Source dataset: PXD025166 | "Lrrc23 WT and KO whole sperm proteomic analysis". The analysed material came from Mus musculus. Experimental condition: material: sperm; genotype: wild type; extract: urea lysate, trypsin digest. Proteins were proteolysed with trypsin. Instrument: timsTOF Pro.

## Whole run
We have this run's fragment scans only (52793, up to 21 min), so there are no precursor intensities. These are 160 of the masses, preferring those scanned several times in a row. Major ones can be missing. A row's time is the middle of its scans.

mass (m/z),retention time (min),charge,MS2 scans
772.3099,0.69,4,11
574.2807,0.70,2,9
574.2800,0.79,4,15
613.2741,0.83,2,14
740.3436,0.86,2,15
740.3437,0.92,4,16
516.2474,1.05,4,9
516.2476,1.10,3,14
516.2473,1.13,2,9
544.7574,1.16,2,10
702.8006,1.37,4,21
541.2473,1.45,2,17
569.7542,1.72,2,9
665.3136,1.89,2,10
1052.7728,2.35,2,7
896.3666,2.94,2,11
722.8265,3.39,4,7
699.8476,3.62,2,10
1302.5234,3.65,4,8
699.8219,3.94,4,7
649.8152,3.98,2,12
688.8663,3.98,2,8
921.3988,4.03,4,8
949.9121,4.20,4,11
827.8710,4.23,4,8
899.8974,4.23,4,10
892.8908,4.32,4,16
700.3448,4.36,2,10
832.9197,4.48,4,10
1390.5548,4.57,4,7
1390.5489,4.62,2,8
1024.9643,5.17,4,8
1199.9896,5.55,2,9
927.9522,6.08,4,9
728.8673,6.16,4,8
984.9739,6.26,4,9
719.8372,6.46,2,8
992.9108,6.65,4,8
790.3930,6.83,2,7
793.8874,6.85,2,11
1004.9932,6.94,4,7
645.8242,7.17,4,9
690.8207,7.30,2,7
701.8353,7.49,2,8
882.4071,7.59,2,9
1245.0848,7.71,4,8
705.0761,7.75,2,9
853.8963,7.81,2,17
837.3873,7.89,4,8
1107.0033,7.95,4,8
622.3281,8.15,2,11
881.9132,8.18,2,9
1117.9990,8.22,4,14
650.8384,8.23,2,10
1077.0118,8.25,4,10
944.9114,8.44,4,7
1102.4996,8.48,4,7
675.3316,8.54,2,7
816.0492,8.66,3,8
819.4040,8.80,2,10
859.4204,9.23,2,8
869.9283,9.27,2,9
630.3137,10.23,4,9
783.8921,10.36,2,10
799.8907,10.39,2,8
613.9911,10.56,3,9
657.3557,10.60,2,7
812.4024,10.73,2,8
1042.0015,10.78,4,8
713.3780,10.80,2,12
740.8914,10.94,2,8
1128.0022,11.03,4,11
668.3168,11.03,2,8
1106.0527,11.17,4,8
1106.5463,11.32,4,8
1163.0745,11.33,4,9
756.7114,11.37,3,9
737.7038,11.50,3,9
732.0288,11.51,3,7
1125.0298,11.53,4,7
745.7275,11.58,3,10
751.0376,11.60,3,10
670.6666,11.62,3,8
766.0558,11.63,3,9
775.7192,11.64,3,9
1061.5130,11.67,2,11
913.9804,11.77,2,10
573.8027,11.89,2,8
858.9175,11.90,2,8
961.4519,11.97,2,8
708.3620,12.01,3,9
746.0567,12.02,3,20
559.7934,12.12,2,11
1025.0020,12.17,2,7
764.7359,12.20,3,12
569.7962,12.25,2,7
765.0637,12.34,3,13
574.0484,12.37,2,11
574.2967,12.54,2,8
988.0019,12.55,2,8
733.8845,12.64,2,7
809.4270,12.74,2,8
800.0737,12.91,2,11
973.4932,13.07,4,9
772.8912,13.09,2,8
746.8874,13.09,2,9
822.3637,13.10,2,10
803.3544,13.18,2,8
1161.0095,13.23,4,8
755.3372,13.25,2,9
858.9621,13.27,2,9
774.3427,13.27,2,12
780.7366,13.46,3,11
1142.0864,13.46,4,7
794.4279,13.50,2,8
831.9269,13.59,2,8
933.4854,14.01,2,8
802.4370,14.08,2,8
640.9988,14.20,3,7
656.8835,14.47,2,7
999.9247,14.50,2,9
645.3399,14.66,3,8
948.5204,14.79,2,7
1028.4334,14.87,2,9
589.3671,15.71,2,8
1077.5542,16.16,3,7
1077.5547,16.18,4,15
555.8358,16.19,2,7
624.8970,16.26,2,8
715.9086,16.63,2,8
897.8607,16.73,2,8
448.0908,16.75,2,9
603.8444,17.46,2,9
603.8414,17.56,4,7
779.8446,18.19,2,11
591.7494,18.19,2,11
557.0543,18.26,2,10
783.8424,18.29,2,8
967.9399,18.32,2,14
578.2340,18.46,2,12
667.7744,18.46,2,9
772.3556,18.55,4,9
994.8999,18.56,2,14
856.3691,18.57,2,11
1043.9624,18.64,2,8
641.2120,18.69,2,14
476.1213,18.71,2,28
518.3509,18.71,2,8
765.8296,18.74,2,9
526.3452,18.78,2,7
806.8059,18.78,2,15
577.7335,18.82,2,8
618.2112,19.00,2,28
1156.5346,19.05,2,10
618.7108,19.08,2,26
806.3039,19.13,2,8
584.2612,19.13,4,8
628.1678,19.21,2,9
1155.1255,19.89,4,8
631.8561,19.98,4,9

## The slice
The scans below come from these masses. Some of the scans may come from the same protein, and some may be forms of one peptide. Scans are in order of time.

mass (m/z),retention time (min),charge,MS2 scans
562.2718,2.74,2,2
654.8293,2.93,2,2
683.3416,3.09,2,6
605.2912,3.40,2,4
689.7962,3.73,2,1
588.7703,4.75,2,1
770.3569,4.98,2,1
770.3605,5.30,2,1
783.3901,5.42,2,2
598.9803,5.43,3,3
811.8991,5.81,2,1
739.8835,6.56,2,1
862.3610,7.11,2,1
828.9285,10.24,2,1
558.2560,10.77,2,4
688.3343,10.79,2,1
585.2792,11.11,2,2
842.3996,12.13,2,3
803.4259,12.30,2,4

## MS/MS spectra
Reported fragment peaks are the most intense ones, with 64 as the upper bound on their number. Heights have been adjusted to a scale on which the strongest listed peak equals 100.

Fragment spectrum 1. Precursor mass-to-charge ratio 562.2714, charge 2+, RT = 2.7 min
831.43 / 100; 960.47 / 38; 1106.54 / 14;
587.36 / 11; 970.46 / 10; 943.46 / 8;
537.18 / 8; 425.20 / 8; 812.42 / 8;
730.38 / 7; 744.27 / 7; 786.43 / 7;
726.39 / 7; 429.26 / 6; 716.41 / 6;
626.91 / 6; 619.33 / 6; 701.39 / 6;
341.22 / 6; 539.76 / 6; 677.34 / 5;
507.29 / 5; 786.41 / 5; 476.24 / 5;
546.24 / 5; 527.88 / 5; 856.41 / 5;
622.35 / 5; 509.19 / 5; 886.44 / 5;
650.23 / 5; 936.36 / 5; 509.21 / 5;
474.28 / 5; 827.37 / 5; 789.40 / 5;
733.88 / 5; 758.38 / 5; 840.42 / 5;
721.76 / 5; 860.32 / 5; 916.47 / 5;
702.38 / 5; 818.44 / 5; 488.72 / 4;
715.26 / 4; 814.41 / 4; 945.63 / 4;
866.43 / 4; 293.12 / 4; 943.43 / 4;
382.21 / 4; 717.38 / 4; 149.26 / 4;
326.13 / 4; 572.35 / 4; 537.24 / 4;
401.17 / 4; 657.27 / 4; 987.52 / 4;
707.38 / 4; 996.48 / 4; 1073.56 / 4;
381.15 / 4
Best hit: YEDEINK(+57.02)R - 70%
Fragment annotation: 293.12 b2, 474.28 y3, 509.19 a4, 537.18 b4, 587.36 y4, 716.41 y5, 814.41 y6-NH3, 831.43 y6, 943.46 y7-NH3, 960.47 y7

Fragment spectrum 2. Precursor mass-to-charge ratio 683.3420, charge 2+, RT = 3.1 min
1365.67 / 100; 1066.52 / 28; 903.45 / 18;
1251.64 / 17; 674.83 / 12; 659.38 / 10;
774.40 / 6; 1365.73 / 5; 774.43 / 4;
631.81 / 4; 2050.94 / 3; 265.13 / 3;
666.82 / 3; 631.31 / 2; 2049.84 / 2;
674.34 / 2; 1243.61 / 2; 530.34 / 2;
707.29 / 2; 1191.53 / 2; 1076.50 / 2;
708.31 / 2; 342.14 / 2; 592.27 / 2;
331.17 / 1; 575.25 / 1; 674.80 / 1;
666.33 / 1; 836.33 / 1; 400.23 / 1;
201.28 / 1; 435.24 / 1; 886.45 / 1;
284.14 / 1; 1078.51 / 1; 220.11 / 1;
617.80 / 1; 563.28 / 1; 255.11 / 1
Best hit: (+57.02)-NKYEDEINKR - 80% or NK(+57.02)YEDEINKR - 10%
Fragment annotation for the leading candidate: 400.23 y3-NH3, 435.24 a3, 530.34 y4, 575.25 b4-NH3, 592.27 b4, 659.38 y5, 674.34 parent-H2O++, 674.83 parent-NH3++, 707.29 b5, 774.40 y6, 836.33 b6, 903.45 y7, 1066.52 y8, 1365.67 parent

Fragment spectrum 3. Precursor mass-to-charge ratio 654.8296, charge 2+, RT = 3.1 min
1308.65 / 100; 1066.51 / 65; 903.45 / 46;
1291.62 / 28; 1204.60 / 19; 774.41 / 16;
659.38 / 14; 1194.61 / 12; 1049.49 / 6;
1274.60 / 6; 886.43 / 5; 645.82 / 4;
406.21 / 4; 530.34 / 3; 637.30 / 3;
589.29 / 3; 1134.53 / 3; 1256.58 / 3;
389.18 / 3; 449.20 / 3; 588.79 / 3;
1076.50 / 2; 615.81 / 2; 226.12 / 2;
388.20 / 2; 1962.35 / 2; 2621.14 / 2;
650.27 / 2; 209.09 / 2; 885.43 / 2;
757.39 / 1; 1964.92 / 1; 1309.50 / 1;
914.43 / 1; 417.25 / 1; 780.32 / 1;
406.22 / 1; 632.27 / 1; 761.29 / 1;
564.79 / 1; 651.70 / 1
Best hit: NKYEDEINKR - 99%
Fragment annotation: 226.12 b2-NH3, 388.20 b3-H2O, 389.18 b3-NH3, 406.21 b3, 417.25 y3, 530.34 y4, 588.79 y9-H2O++, 589.29 y9-NH3++, 632.27 b5-H2O, 645.82 parent-H2O++, 650.27 b5, 659.38 y5, 757.39 y6-NH3, 774.41 y6, 885.43 y7-H2O, 886.43 y7-NH3, 903.45 y7, 1049.49 y8-NH3, 1066.51 y8, 1134.53 b9, 1194.61 y9, 1308.65 parent

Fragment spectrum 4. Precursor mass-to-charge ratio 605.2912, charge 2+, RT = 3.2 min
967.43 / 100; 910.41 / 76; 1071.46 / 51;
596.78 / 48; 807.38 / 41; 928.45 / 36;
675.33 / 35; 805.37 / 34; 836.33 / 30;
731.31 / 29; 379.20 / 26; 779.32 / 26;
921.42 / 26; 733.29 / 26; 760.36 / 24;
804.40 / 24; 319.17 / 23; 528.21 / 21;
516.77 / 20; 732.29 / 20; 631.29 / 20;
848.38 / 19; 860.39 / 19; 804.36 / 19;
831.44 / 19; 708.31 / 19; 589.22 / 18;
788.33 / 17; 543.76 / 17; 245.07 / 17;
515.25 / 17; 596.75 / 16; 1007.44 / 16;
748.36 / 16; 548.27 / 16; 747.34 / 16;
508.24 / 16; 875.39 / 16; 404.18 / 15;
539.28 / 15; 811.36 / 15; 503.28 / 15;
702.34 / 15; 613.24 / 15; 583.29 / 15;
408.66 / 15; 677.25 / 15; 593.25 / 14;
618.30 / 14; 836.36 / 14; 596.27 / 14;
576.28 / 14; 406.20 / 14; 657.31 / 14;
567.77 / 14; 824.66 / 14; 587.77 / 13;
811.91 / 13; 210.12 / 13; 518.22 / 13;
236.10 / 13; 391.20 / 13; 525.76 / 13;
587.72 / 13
Best hit: NKYED(+57.02)EINK - 45% or NKYE(+57.02)DEINK - 20%
Fragment annotation for the leading candidate: 406.20 b3, 503.28 y4, 518.22 b4-NH3, 548.27 y8++, 596.78 parent-NH3++, 675.33 y5, 804.36 y6, 836.33 b6, 967.43 y7

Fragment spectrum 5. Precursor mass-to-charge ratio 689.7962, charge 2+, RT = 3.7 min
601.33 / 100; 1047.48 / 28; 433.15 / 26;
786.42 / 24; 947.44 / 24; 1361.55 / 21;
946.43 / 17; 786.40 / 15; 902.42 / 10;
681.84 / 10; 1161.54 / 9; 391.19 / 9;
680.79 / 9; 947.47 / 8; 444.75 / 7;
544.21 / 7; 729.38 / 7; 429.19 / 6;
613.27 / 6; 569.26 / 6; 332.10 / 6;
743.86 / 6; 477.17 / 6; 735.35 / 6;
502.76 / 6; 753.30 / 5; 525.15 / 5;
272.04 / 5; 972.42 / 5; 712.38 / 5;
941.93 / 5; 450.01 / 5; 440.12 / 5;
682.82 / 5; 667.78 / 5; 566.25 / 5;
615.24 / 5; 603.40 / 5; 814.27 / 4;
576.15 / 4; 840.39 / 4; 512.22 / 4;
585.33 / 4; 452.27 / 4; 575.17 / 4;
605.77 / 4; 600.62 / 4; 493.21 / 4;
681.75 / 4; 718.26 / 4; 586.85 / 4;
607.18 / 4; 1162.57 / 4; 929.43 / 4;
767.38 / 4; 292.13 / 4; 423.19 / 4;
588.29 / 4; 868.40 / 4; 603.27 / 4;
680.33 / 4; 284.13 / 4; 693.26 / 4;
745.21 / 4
Best hit: (+57.02)-C(+57.02)NTC(+57.02)GQPITDR - 90%
Fragment annotation: 332.10 b2, 391.19 y3, 433.15 b3, 575.17 b4-H2O, 576.15 b4-NH3, 601.33 y5, 680.79 parent-H2O++, 712.38 y6-NH3, 729.38 y6, 786.42 y7, 929.43 y8-NH3, 946.43 y8, 1047.48 y9, 1161.54 y10

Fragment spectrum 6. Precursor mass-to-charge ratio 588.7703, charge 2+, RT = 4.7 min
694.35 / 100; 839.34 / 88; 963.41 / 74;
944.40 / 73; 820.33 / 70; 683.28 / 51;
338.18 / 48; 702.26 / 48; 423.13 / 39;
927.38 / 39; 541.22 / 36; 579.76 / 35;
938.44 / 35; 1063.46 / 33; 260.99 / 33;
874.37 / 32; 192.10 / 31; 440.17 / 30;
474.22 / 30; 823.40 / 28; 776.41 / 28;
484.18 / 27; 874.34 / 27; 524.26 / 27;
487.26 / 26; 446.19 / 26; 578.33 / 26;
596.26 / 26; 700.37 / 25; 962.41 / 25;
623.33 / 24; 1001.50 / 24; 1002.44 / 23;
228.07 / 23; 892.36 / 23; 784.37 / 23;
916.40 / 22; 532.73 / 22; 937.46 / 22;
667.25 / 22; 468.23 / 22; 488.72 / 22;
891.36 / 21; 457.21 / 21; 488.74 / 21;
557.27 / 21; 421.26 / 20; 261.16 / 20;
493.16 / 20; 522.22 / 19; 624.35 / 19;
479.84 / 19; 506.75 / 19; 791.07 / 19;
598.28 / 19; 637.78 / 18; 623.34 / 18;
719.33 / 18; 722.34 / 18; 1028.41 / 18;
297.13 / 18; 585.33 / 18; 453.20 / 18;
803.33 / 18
Best hit: LTAAHC(+57.02)FDNK - 90%
Fragment annotation: 261.16 y2, 423.13 int. C(+57.02)FD, 440.17 int. AAHC(+57.02), 446.19 y7++, 579.76 parent-H2O++, 683.28 y5, 803.33 y6-NH3, 820.33 y6, 874.34 y7-NH3, 891.36 y7, 892.36 y7 iso1, 916.40 b8, 944.40 y8-H2O, 962.41 y8, 1063.46 y9

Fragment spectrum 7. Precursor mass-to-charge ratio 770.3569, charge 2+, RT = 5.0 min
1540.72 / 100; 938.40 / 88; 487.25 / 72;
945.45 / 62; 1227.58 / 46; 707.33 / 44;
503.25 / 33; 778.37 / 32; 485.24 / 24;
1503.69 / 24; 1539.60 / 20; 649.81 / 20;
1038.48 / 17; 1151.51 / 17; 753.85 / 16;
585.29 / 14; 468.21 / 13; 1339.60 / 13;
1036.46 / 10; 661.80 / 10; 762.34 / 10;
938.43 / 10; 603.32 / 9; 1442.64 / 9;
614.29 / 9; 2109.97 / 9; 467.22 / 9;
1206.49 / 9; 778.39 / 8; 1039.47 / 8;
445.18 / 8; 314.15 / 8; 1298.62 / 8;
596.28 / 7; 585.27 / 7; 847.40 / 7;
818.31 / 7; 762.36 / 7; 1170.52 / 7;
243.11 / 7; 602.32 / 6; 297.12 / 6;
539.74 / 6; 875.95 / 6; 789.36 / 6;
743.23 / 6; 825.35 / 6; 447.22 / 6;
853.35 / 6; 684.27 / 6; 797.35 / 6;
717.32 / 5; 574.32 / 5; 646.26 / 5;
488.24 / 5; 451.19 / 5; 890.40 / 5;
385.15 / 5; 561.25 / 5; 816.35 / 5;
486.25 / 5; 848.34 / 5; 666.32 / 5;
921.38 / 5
Best hit: VTSTNVC(+57.02)AGYPE(+57.02)GK - 65% or VTSTNVC(+57.02)AGYPEGK(+57.02) - 5%
Fragment annotation for the leading candidate: 485.24 b5-H2O, 487.25 y4, 503.25 b5, 574.32 a6, 585.29 b6-NH3, 602.32 b6, 707.33 y6, 762.34 b7, 778.37 y7, 816.35 b8-NH3, 890.40 b9, 921.38 y8-NH3, 938.40 y8, 1151.51 y10, 1339.60 y12

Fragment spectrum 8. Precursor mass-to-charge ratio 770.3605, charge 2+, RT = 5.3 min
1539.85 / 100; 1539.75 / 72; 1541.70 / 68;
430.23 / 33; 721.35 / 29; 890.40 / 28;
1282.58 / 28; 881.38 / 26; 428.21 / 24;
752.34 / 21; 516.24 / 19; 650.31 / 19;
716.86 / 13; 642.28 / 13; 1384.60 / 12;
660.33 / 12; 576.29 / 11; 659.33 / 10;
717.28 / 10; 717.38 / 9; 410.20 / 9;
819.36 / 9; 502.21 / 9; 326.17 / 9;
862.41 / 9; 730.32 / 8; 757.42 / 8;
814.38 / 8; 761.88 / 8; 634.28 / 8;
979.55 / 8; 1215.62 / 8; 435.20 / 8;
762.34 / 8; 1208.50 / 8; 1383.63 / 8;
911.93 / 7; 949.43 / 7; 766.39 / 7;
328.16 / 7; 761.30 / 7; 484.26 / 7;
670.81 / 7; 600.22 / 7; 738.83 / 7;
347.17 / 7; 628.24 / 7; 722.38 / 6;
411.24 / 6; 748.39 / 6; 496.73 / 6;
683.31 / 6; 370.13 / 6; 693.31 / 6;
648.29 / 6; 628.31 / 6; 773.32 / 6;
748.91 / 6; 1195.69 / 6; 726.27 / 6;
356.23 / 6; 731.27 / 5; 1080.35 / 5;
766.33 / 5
Best hit: (+57.02)-VTSTNVC(+57.02)AGYPEGK - 40%
Fragment annotation: 428.21 b4-H2O, 430.23 y4, 650.31 y6, 659.33 b6, 683.31 y13-H2O++, 721.35 y7, 819.36 b7, 862.41 a8, 881.38 y8, 890.40 b8, 1282.58 y12, 1383.63 y13

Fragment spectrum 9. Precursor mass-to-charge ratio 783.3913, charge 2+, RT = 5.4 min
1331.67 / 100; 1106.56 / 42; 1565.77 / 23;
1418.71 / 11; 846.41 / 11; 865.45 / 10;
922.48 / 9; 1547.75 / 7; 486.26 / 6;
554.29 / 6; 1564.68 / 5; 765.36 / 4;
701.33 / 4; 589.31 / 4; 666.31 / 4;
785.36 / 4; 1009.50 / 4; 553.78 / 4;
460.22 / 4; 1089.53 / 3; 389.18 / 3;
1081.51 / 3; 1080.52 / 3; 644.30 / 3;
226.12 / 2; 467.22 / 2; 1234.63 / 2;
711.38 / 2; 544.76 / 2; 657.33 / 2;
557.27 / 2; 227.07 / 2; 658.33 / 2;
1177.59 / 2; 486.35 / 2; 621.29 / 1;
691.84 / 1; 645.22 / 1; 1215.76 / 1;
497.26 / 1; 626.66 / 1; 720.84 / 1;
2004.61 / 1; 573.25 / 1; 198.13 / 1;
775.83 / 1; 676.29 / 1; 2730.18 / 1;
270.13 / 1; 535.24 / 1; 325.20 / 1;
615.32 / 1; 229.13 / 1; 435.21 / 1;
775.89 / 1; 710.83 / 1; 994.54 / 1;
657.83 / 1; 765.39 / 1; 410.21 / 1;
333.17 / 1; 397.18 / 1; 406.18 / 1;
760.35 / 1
Best hit: FSPGAPSGPGPQPNQK - 99%
Fragment annotation: 226.12 int. PQ, 389.18 b4, 410.21 int. PGAPS, 460.22 b5, 486.26 y4, 553.78 y11++, 557.27 b6, 589.31 y12++, 644.30 b7, 657.33 y14-H2O++, 657.83 y14-NH3++, 658.33 y14-NH3++ iso1, 701.33 b8, 711.38 y6, 865.45 y8, 922.48 y9, 1009.50 y10, 1080.52 b12, 1089.53 y11-NH3, 1106.56 y11, 1177.59 y12, 1234.63 y13, 1331.67 y14, 1418.71 y15, 1565.77 parent

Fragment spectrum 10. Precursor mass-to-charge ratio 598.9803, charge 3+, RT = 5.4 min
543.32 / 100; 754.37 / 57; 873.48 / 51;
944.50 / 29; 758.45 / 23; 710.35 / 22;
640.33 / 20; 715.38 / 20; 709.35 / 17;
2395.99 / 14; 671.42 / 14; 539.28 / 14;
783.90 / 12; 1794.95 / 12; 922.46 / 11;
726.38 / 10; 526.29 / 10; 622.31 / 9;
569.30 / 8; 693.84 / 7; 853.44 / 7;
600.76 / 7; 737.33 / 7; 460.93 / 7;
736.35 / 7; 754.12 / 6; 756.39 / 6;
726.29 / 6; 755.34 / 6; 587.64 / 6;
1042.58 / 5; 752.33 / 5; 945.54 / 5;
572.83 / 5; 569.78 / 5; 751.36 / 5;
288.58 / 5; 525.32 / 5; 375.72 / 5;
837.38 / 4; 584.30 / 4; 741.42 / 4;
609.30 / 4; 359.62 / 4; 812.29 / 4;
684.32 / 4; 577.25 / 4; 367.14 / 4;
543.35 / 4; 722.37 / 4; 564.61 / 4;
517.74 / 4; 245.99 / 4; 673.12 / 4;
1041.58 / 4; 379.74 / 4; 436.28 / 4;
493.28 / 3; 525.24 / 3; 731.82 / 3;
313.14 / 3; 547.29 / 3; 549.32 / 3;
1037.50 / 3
Best hit: unknown

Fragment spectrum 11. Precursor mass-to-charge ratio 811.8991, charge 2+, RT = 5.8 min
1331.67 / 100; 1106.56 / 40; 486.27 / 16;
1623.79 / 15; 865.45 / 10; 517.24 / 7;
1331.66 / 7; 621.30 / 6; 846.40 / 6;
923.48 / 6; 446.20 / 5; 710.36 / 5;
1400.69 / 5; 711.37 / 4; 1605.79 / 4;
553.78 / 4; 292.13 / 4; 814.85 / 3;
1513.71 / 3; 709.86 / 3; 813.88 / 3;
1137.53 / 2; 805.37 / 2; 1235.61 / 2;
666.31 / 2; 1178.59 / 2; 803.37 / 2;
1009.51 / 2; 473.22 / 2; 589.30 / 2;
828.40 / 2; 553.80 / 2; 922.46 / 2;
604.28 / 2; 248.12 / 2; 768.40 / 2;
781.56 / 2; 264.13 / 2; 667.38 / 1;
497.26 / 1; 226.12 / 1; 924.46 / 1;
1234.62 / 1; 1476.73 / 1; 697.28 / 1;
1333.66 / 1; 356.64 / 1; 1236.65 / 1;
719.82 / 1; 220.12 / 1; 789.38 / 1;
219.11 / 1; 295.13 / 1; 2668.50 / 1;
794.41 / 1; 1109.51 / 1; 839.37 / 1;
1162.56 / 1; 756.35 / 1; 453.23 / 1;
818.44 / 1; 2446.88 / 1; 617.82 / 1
Relative to scan 9, this peptide measures about 57.02 Da heavier. Shared peaks include scan 9's y8, y9, y10, y11, y11++, y12++, y13 and y14. Moved by the same mass: that scan's b4 to 446.20, b5 to 517.24, b12 to 1137.53.
Best hit: (+57.02)-FSPGAPSGPGPQPNQK - 85%
Fragment annotation: 264.13 a2, 292.13 b2, 446.20 b4, 453.23 y9-NH3++, 486.27 y4, 517.24 b5, 553.78 y11++, 589.30 y12++, 617.82 y13++, 709.86 y15++, 710.36 y15++ iso1, 711.37 y6, 768.40 y7, 803.37 parent-NH3++, 865.45 y8, 922.46 y9, 1009.51 y10, 1106.56 y11, 1137.53 b12, 1234.62 y13, 1331.67 y14, 1400.69 y15-H2O

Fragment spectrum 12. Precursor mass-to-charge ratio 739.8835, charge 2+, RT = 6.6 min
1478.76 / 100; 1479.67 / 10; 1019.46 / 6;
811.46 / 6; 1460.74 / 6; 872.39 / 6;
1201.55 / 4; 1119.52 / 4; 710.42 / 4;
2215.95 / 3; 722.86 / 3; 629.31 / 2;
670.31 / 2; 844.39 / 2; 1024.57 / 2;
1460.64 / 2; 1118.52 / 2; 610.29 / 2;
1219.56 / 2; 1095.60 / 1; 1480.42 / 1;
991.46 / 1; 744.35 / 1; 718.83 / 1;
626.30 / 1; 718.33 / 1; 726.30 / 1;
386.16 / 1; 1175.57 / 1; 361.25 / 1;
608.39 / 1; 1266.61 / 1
Best hit: (+57.02)-RTNAENEFVTIK - 25% or RTNAENE(+57.02)FVTIK - 5% or RTNAE(+57.02)NEFVTIK - 5%
Fragment annotation for the leading candidate: 361.25 y3, 610.29 b10++, 844.39 a7, 872.39 b7, 991.46 a8, 1019.46 b8, 1118.52 b9, 1201.55 b10-H2O, 1219.56 b10, 1478.76 parent

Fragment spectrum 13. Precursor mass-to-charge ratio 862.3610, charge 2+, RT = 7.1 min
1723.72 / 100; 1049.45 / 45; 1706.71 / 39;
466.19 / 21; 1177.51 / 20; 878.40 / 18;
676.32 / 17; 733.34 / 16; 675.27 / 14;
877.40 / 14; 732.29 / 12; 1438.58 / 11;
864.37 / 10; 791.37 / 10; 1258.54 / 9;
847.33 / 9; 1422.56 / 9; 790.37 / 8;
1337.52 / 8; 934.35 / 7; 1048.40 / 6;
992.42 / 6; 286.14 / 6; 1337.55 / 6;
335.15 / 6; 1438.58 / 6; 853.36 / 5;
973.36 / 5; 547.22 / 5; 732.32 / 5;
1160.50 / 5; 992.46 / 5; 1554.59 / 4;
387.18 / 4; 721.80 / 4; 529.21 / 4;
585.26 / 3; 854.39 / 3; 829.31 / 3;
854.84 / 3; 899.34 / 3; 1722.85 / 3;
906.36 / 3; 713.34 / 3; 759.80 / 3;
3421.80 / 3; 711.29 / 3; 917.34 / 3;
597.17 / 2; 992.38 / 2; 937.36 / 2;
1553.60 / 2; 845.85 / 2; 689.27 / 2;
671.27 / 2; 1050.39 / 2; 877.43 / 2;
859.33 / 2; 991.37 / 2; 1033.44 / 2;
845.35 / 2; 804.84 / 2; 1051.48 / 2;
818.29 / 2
Best hit: (+57.02)-IDTC(+57.02)QGDSGGPLMC(+57.02)R - 85%
Fragment annotation: 286.14 b2, 335.15 y2, 387.18 b3, 466.19 y3, 529.21 b4-H2O, 547.22 b4, 675.27 b5, 676.32 y5, 711.29 y13-NH3++, 732.29 b6, 733.34 y6, 790.37 y7, 829.31 b7-H2O, 847.33 b7, 853.36 parent-H2O++, 877.40 y8, 906.36 a8, 917.34 b8-NH3, 934.35 b8, 973.36 b9-H2O, 991.37 b9, 992.42 y9, 1048.40 b10, 1049.45 y10, 1160.50 y11-NH3, 1177.51 y11, 1258.54 b12, 1337.55 y12, 1438.58 y13, 1553.60 y14, 1723.72 parent

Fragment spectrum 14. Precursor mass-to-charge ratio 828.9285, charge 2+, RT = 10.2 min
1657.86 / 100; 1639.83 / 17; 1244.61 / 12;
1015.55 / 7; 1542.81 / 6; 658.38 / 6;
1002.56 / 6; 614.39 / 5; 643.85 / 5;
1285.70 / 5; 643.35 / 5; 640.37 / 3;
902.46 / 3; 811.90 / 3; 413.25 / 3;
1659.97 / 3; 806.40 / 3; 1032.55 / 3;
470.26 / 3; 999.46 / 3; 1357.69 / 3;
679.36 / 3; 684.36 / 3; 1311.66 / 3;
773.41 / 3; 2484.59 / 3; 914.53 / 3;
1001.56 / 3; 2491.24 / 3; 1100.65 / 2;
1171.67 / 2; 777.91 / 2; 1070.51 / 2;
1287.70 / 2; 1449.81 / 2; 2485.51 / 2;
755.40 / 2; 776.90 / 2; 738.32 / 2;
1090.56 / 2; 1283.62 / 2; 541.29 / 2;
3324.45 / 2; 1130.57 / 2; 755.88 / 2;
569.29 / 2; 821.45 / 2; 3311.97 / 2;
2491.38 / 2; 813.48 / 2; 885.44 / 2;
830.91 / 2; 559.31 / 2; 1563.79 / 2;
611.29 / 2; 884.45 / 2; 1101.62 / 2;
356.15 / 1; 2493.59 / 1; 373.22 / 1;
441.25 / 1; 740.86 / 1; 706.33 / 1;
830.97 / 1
Best hit: (+57.02)-NKLNDLEDALQQAK - 60% or NK(+57.02)LNDLEDALQQAK - 25%
Fragment annotation for the leading candidate: 413.25 b3, 658.38 y6, 679.36 y12++, 755.40 b6, 755.88 b13++, 773.41 y7, 884.45 b7, 885.44 y8-NH3, 902.46 y8, 999.46 b8, 1015.55 y9, 1070.51 b9, 1130.57 y10, 1244.61 y11, 1311.66 b11, 1357.69 y12

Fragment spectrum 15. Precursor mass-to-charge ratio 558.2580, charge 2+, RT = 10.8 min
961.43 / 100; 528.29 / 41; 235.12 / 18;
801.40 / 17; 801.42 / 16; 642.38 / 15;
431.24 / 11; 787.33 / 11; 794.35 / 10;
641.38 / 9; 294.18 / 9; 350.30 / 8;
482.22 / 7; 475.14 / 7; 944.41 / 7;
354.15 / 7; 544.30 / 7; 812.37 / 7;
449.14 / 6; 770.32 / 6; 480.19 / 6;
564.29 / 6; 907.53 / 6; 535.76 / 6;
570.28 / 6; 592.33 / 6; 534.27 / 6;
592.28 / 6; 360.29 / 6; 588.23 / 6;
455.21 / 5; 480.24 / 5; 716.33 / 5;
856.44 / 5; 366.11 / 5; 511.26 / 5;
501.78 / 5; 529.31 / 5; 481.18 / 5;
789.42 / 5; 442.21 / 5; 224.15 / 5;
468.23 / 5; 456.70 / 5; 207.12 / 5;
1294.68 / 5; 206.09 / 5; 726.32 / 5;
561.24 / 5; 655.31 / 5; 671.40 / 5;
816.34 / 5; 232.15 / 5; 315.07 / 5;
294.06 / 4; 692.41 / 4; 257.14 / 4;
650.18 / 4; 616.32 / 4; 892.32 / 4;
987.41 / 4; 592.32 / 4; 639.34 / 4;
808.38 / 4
Best hit: GPC(+57.02)C(+57.02)LPHFK - 99%
Fragment annotation: 294.18 y2, 431.24 y3, 475.14 b4, 528.29 y4, 588.23 b5, 641.38 y5, 801.42 y6, 944.41 y7-NH3, 961.43 y7

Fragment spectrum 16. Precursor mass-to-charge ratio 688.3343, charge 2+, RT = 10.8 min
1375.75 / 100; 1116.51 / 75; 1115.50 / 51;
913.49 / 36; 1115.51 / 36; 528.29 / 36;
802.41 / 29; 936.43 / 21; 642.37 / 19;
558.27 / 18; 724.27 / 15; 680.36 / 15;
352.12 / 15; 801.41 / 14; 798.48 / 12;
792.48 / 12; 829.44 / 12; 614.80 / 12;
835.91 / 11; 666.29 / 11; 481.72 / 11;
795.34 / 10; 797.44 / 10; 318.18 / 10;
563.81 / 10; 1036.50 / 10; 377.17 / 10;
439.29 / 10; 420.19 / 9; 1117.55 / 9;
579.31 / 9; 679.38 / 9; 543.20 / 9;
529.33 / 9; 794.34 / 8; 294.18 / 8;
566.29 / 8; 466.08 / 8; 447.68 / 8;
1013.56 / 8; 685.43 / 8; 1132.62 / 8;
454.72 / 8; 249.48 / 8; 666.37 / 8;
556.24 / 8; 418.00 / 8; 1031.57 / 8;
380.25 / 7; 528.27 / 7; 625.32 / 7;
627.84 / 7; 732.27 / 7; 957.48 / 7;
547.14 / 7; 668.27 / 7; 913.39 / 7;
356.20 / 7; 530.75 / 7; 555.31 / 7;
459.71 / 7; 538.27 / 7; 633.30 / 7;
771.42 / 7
Best hit: FIGPC(+57.02)C(+57.02)LPHFK - 90%
Fragment annotation: 294.18 y2, 318.18 b3, 528.29 y4, 614.80 y10++, 1115.51 y9

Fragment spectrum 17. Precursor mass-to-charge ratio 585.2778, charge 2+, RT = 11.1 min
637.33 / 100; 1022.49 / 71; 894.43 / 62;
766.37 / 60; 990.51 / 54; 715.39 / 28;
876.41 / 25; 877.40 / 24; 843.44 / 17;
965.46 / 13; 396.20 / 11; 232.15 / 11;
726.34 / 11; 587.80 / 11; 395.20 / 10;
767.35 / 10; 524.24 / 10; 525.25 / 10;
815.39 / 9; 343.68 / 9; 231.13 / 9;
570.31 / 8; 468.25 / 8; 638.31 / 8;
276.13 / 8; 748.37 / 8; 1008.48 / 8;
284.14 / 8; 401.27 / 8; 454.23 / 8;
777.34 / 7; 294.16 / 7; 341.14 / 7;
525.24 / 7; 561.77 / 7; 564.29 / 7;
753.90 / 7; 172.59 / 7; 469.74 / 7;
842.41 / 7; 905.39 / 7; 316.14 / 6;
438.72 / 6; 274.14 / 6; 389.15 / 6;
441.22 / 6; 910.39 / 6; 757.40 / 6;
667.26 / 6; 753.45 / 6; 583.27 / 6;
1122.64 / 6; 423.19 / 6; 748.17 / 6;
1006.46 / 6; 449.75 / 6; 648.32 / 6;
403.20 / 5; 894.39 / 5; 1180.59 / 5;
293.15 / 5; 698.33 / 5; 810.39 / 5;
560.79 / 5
Best hit: FGAQEIEYGR - 99%
Fragment annotation: 276.13 b3, 395.20 y3, 438.72 y7-H2O++, 524.24 y4, 637.33 y5, 748.37 y6-H2O, 766.37 y6, 876.41 y7-H2O, 877.40 y7-NH3, 894.43 y7, 965.46 y8, 1022.49 y9

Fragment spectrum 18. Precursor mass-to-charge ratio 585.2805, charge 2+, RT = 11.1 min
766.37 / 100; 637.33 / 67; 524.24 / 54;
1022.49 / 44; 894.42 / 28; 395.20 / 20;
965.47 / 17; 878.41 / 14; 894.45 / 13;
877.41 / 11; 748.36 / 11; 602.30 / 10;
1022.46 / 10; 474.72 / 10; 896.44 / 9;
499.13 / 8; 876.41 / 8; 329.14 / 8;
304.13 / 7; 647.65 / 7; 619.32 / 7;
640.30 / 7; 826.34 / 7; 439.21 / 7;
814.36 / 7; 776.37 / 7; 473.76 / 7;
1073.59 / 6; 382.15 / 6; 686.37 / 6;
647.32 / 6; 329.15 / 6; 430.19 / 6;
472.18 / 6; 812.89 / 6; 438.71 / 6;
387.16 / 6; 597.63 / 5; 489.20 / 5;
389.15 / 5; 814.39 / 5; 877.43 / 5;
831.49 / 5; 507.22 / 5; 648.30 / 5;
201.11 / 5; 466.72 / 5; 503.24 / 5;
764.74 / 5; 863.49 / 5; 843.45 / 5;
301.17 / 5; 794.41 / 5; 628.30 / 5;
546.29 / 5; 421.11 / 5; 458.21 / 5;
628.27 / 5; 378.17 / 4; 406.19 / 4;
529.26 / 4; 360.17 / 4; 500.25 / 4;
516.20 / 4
Same precursor as scan 17 and at about the same time. The peaks in common include that scan's y3, y4, y5, y6, y7, y8 and y9.
Best hit: FGAQEIEYGR - 99%
Fragment annotation: 329.14 int. AQE, 378.17 y3-NH3, 387.16 b4-NH3, 395.20 y3, 438.71 y7-H2O++, 439.21 y7-NH3++, 474.72 y8-NH3++, 503.24 y9-NH3++, 507.22 y4-NH3, 524.24 y4, 619.32 y5-H2O, 628.30 b6-H2O, 637.33 y5, 748.36 y6-H2O, 766.37 y6, 876.41 y7-H2O, 877.41 y7-NH3, 894.42 y7, 965.47 y8, 1022.49 y9

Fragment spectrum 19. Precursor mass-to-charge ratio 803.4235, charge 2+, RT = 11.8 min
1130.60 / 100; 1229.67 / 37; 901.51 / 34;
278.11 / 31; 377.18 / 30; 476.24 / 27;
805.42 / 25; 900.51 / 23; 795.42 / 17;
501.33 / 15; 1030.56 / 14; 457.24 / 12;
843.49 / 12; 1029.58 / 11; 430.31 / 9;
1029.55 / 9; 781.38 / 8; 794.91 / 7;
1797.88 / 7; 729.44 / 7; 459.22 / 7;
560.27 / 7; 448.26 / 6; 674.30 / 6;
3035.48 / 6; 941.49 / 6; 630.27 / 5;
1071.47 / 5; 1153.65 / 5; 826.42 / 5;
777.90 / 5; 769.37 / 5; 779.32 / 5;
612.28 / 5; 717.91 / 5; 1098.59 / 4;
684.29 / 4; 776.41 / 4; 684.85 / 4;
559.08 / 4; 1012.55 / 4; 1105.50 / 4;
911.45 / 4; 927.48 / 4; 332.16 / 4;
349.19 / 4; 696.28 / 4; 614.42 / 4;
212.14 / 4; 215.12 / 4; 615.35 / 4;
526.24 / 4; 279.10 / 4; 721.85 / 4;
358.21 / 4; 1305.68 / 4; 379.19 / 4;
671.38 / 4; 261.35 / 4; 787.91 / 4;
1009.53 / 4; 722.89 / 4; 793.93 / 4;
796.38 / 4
Best hit: none found

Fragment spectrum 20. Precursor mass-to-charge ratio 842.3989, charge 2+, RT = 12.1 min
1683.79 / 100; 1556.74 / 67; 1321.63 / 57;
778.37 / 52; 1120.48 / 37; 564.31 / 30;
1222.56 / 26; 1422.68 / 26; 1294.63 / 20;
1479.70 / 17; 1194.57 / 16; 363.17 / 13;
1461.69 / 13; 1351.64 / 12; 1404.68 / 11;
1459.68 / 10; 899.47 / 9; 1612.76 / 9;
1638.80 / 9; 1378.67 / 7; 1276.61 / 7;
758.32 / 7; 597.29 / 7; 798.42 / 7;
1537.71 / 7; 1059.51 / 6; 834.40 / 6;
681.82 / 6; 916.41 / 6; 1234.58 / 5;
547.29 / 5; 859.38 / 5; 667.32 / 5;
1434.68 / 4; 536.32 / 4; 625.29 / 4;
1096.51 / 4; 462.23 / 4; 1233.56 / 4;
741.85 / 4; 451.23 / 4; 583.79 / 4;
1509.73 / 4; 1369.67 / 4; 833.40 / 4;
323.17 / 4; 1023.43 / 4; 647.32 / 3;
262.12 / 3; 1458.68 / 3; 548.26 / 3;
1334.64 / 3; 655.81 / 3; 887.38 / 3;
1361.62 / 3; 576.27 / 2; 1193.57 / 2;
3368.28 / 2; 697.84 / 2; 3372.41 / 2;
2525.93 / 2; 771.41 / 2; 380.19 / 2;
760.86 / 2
Best hit: AGPPQIPHTC(+57.02)YVTGW - 99%
Fragment annotation: 262.12 y2, 323.17 b4, 363.17 y3, 380.19 int. GPPQ, 451.23 b5, 462.23 y4, 536.32 a6, 547.29 b6-NH3, 564.31 b6, 625.29 y5, 758.32 int. PHTC(+57.02)YV, 778.37 y13++, 798.42 b8, 833.40 parent-H2O++, 899.47 b9, 1023.43 y8, 1059.51 b10, 1120.48 y9, 1194.57 a11, 1222.56 b11, 1233.56 y10, 1321.63 b12, 1361.62 y11, 1404.68 b13-H2O, 1422.68 b13, 1458.68 y12, 1461.69 b14-H2O, 1479.70 b14, 1537.71 y13-H2O, 1612.76 y14, 1683.79 parent

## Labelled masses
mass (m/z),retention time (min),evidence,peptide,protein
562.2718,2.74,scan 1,YEDEINK(+57.02)R (uncertain),"KRT1 of Homo sapiens (or a close relative), a contaminant, if the peptide is right"
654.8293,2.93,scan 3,NKYEDEINKR,"KRT1 of Homo sapiens (or a close relative), a contaminant"
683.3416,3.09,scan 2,(+57.02)-NKYEDEINKR (site uncertain),"KRT1 of Homo sapiens (or a close relative), a contaminant"
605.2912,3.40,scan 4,NKYED(+57.02)EINK (only a guess),"KRT1 of Homo sapiens (or a close relative), a contaminant, if the peptide is right"
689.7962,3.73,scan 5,(+57.02)-C(+57.02)NTC(+57.02)GQPITDR,Zyx
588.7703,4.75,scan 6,LTAAHC(+57.02)FDNK,Acr
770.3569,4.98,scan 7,VTSTNVC(+57.02)AGYPE(+57.02)GK (uncertain),"Acr, if the peptide is right"
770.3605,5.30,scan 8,(+57.02)-VTSTNVC(+57.02)AGYPEGK (only a guess),"Acr, if the peptide is right"
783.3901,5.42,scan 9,FSPGAPSGPGPQPNQK,Zyx
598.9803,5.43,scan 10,unknown,-
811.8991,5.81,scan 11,(+57.02)-FSPGAPSGPGPQPNQK,Zyx
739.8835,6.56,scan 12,(+57.02)-RTNAENEFVTIK (only a guess),"KRT1 of Homo sapiens (or a close relative), a contaminant, if the peptide is right"
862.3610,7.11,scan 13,(+57.02)-IDTC(+57.02)QGDSGGPLMC(+57.02)R,Acr
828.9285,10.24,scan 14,(+57.02)-NKLNDLEDALQQAK (site uncertain),"KRT1 of Homo sapiens (or a close relative), a contaminant"
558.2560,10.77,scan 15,GPC(+57.02)C(+57.02)LPHFK,Acr
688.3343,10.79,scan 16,FIGPC(+57.02)C(+57.02)LPHFK,Acr
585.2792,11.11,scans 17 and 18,FGAQEIEYGR,Acr
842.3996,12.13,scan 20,AGPPQIPHTC(+57.02)YVTGW,Acr
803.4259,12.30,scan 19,unknown,-

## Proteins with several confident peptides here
- Scans 2, 3 and 14: 2 peptides of Keratin, type II cytoskeletal 1 (KRT1, P04264, Homo sapiens), a common contaminant. These scans cover residues 268-277 and 442-455 of its 644 residues. 1 of the peptides could also come from a close relative. Scans 1, 4 and 12 may belong here too.
- Scans 5, 9 and 11: 2 peptides of Zyxin (Zyx, Q62523). These scans cover residues 271-286 and 436-446 of its 564 residues.
- Scans 6, 13, 15, 16, 17, 18 and 20: 6 peptides of Acrosin (Acr, P23578). These scans cover residues 85-94, 104-113, 158-183 and 234-248 of its 436 residues. Scans 7 and 8 may belong here too.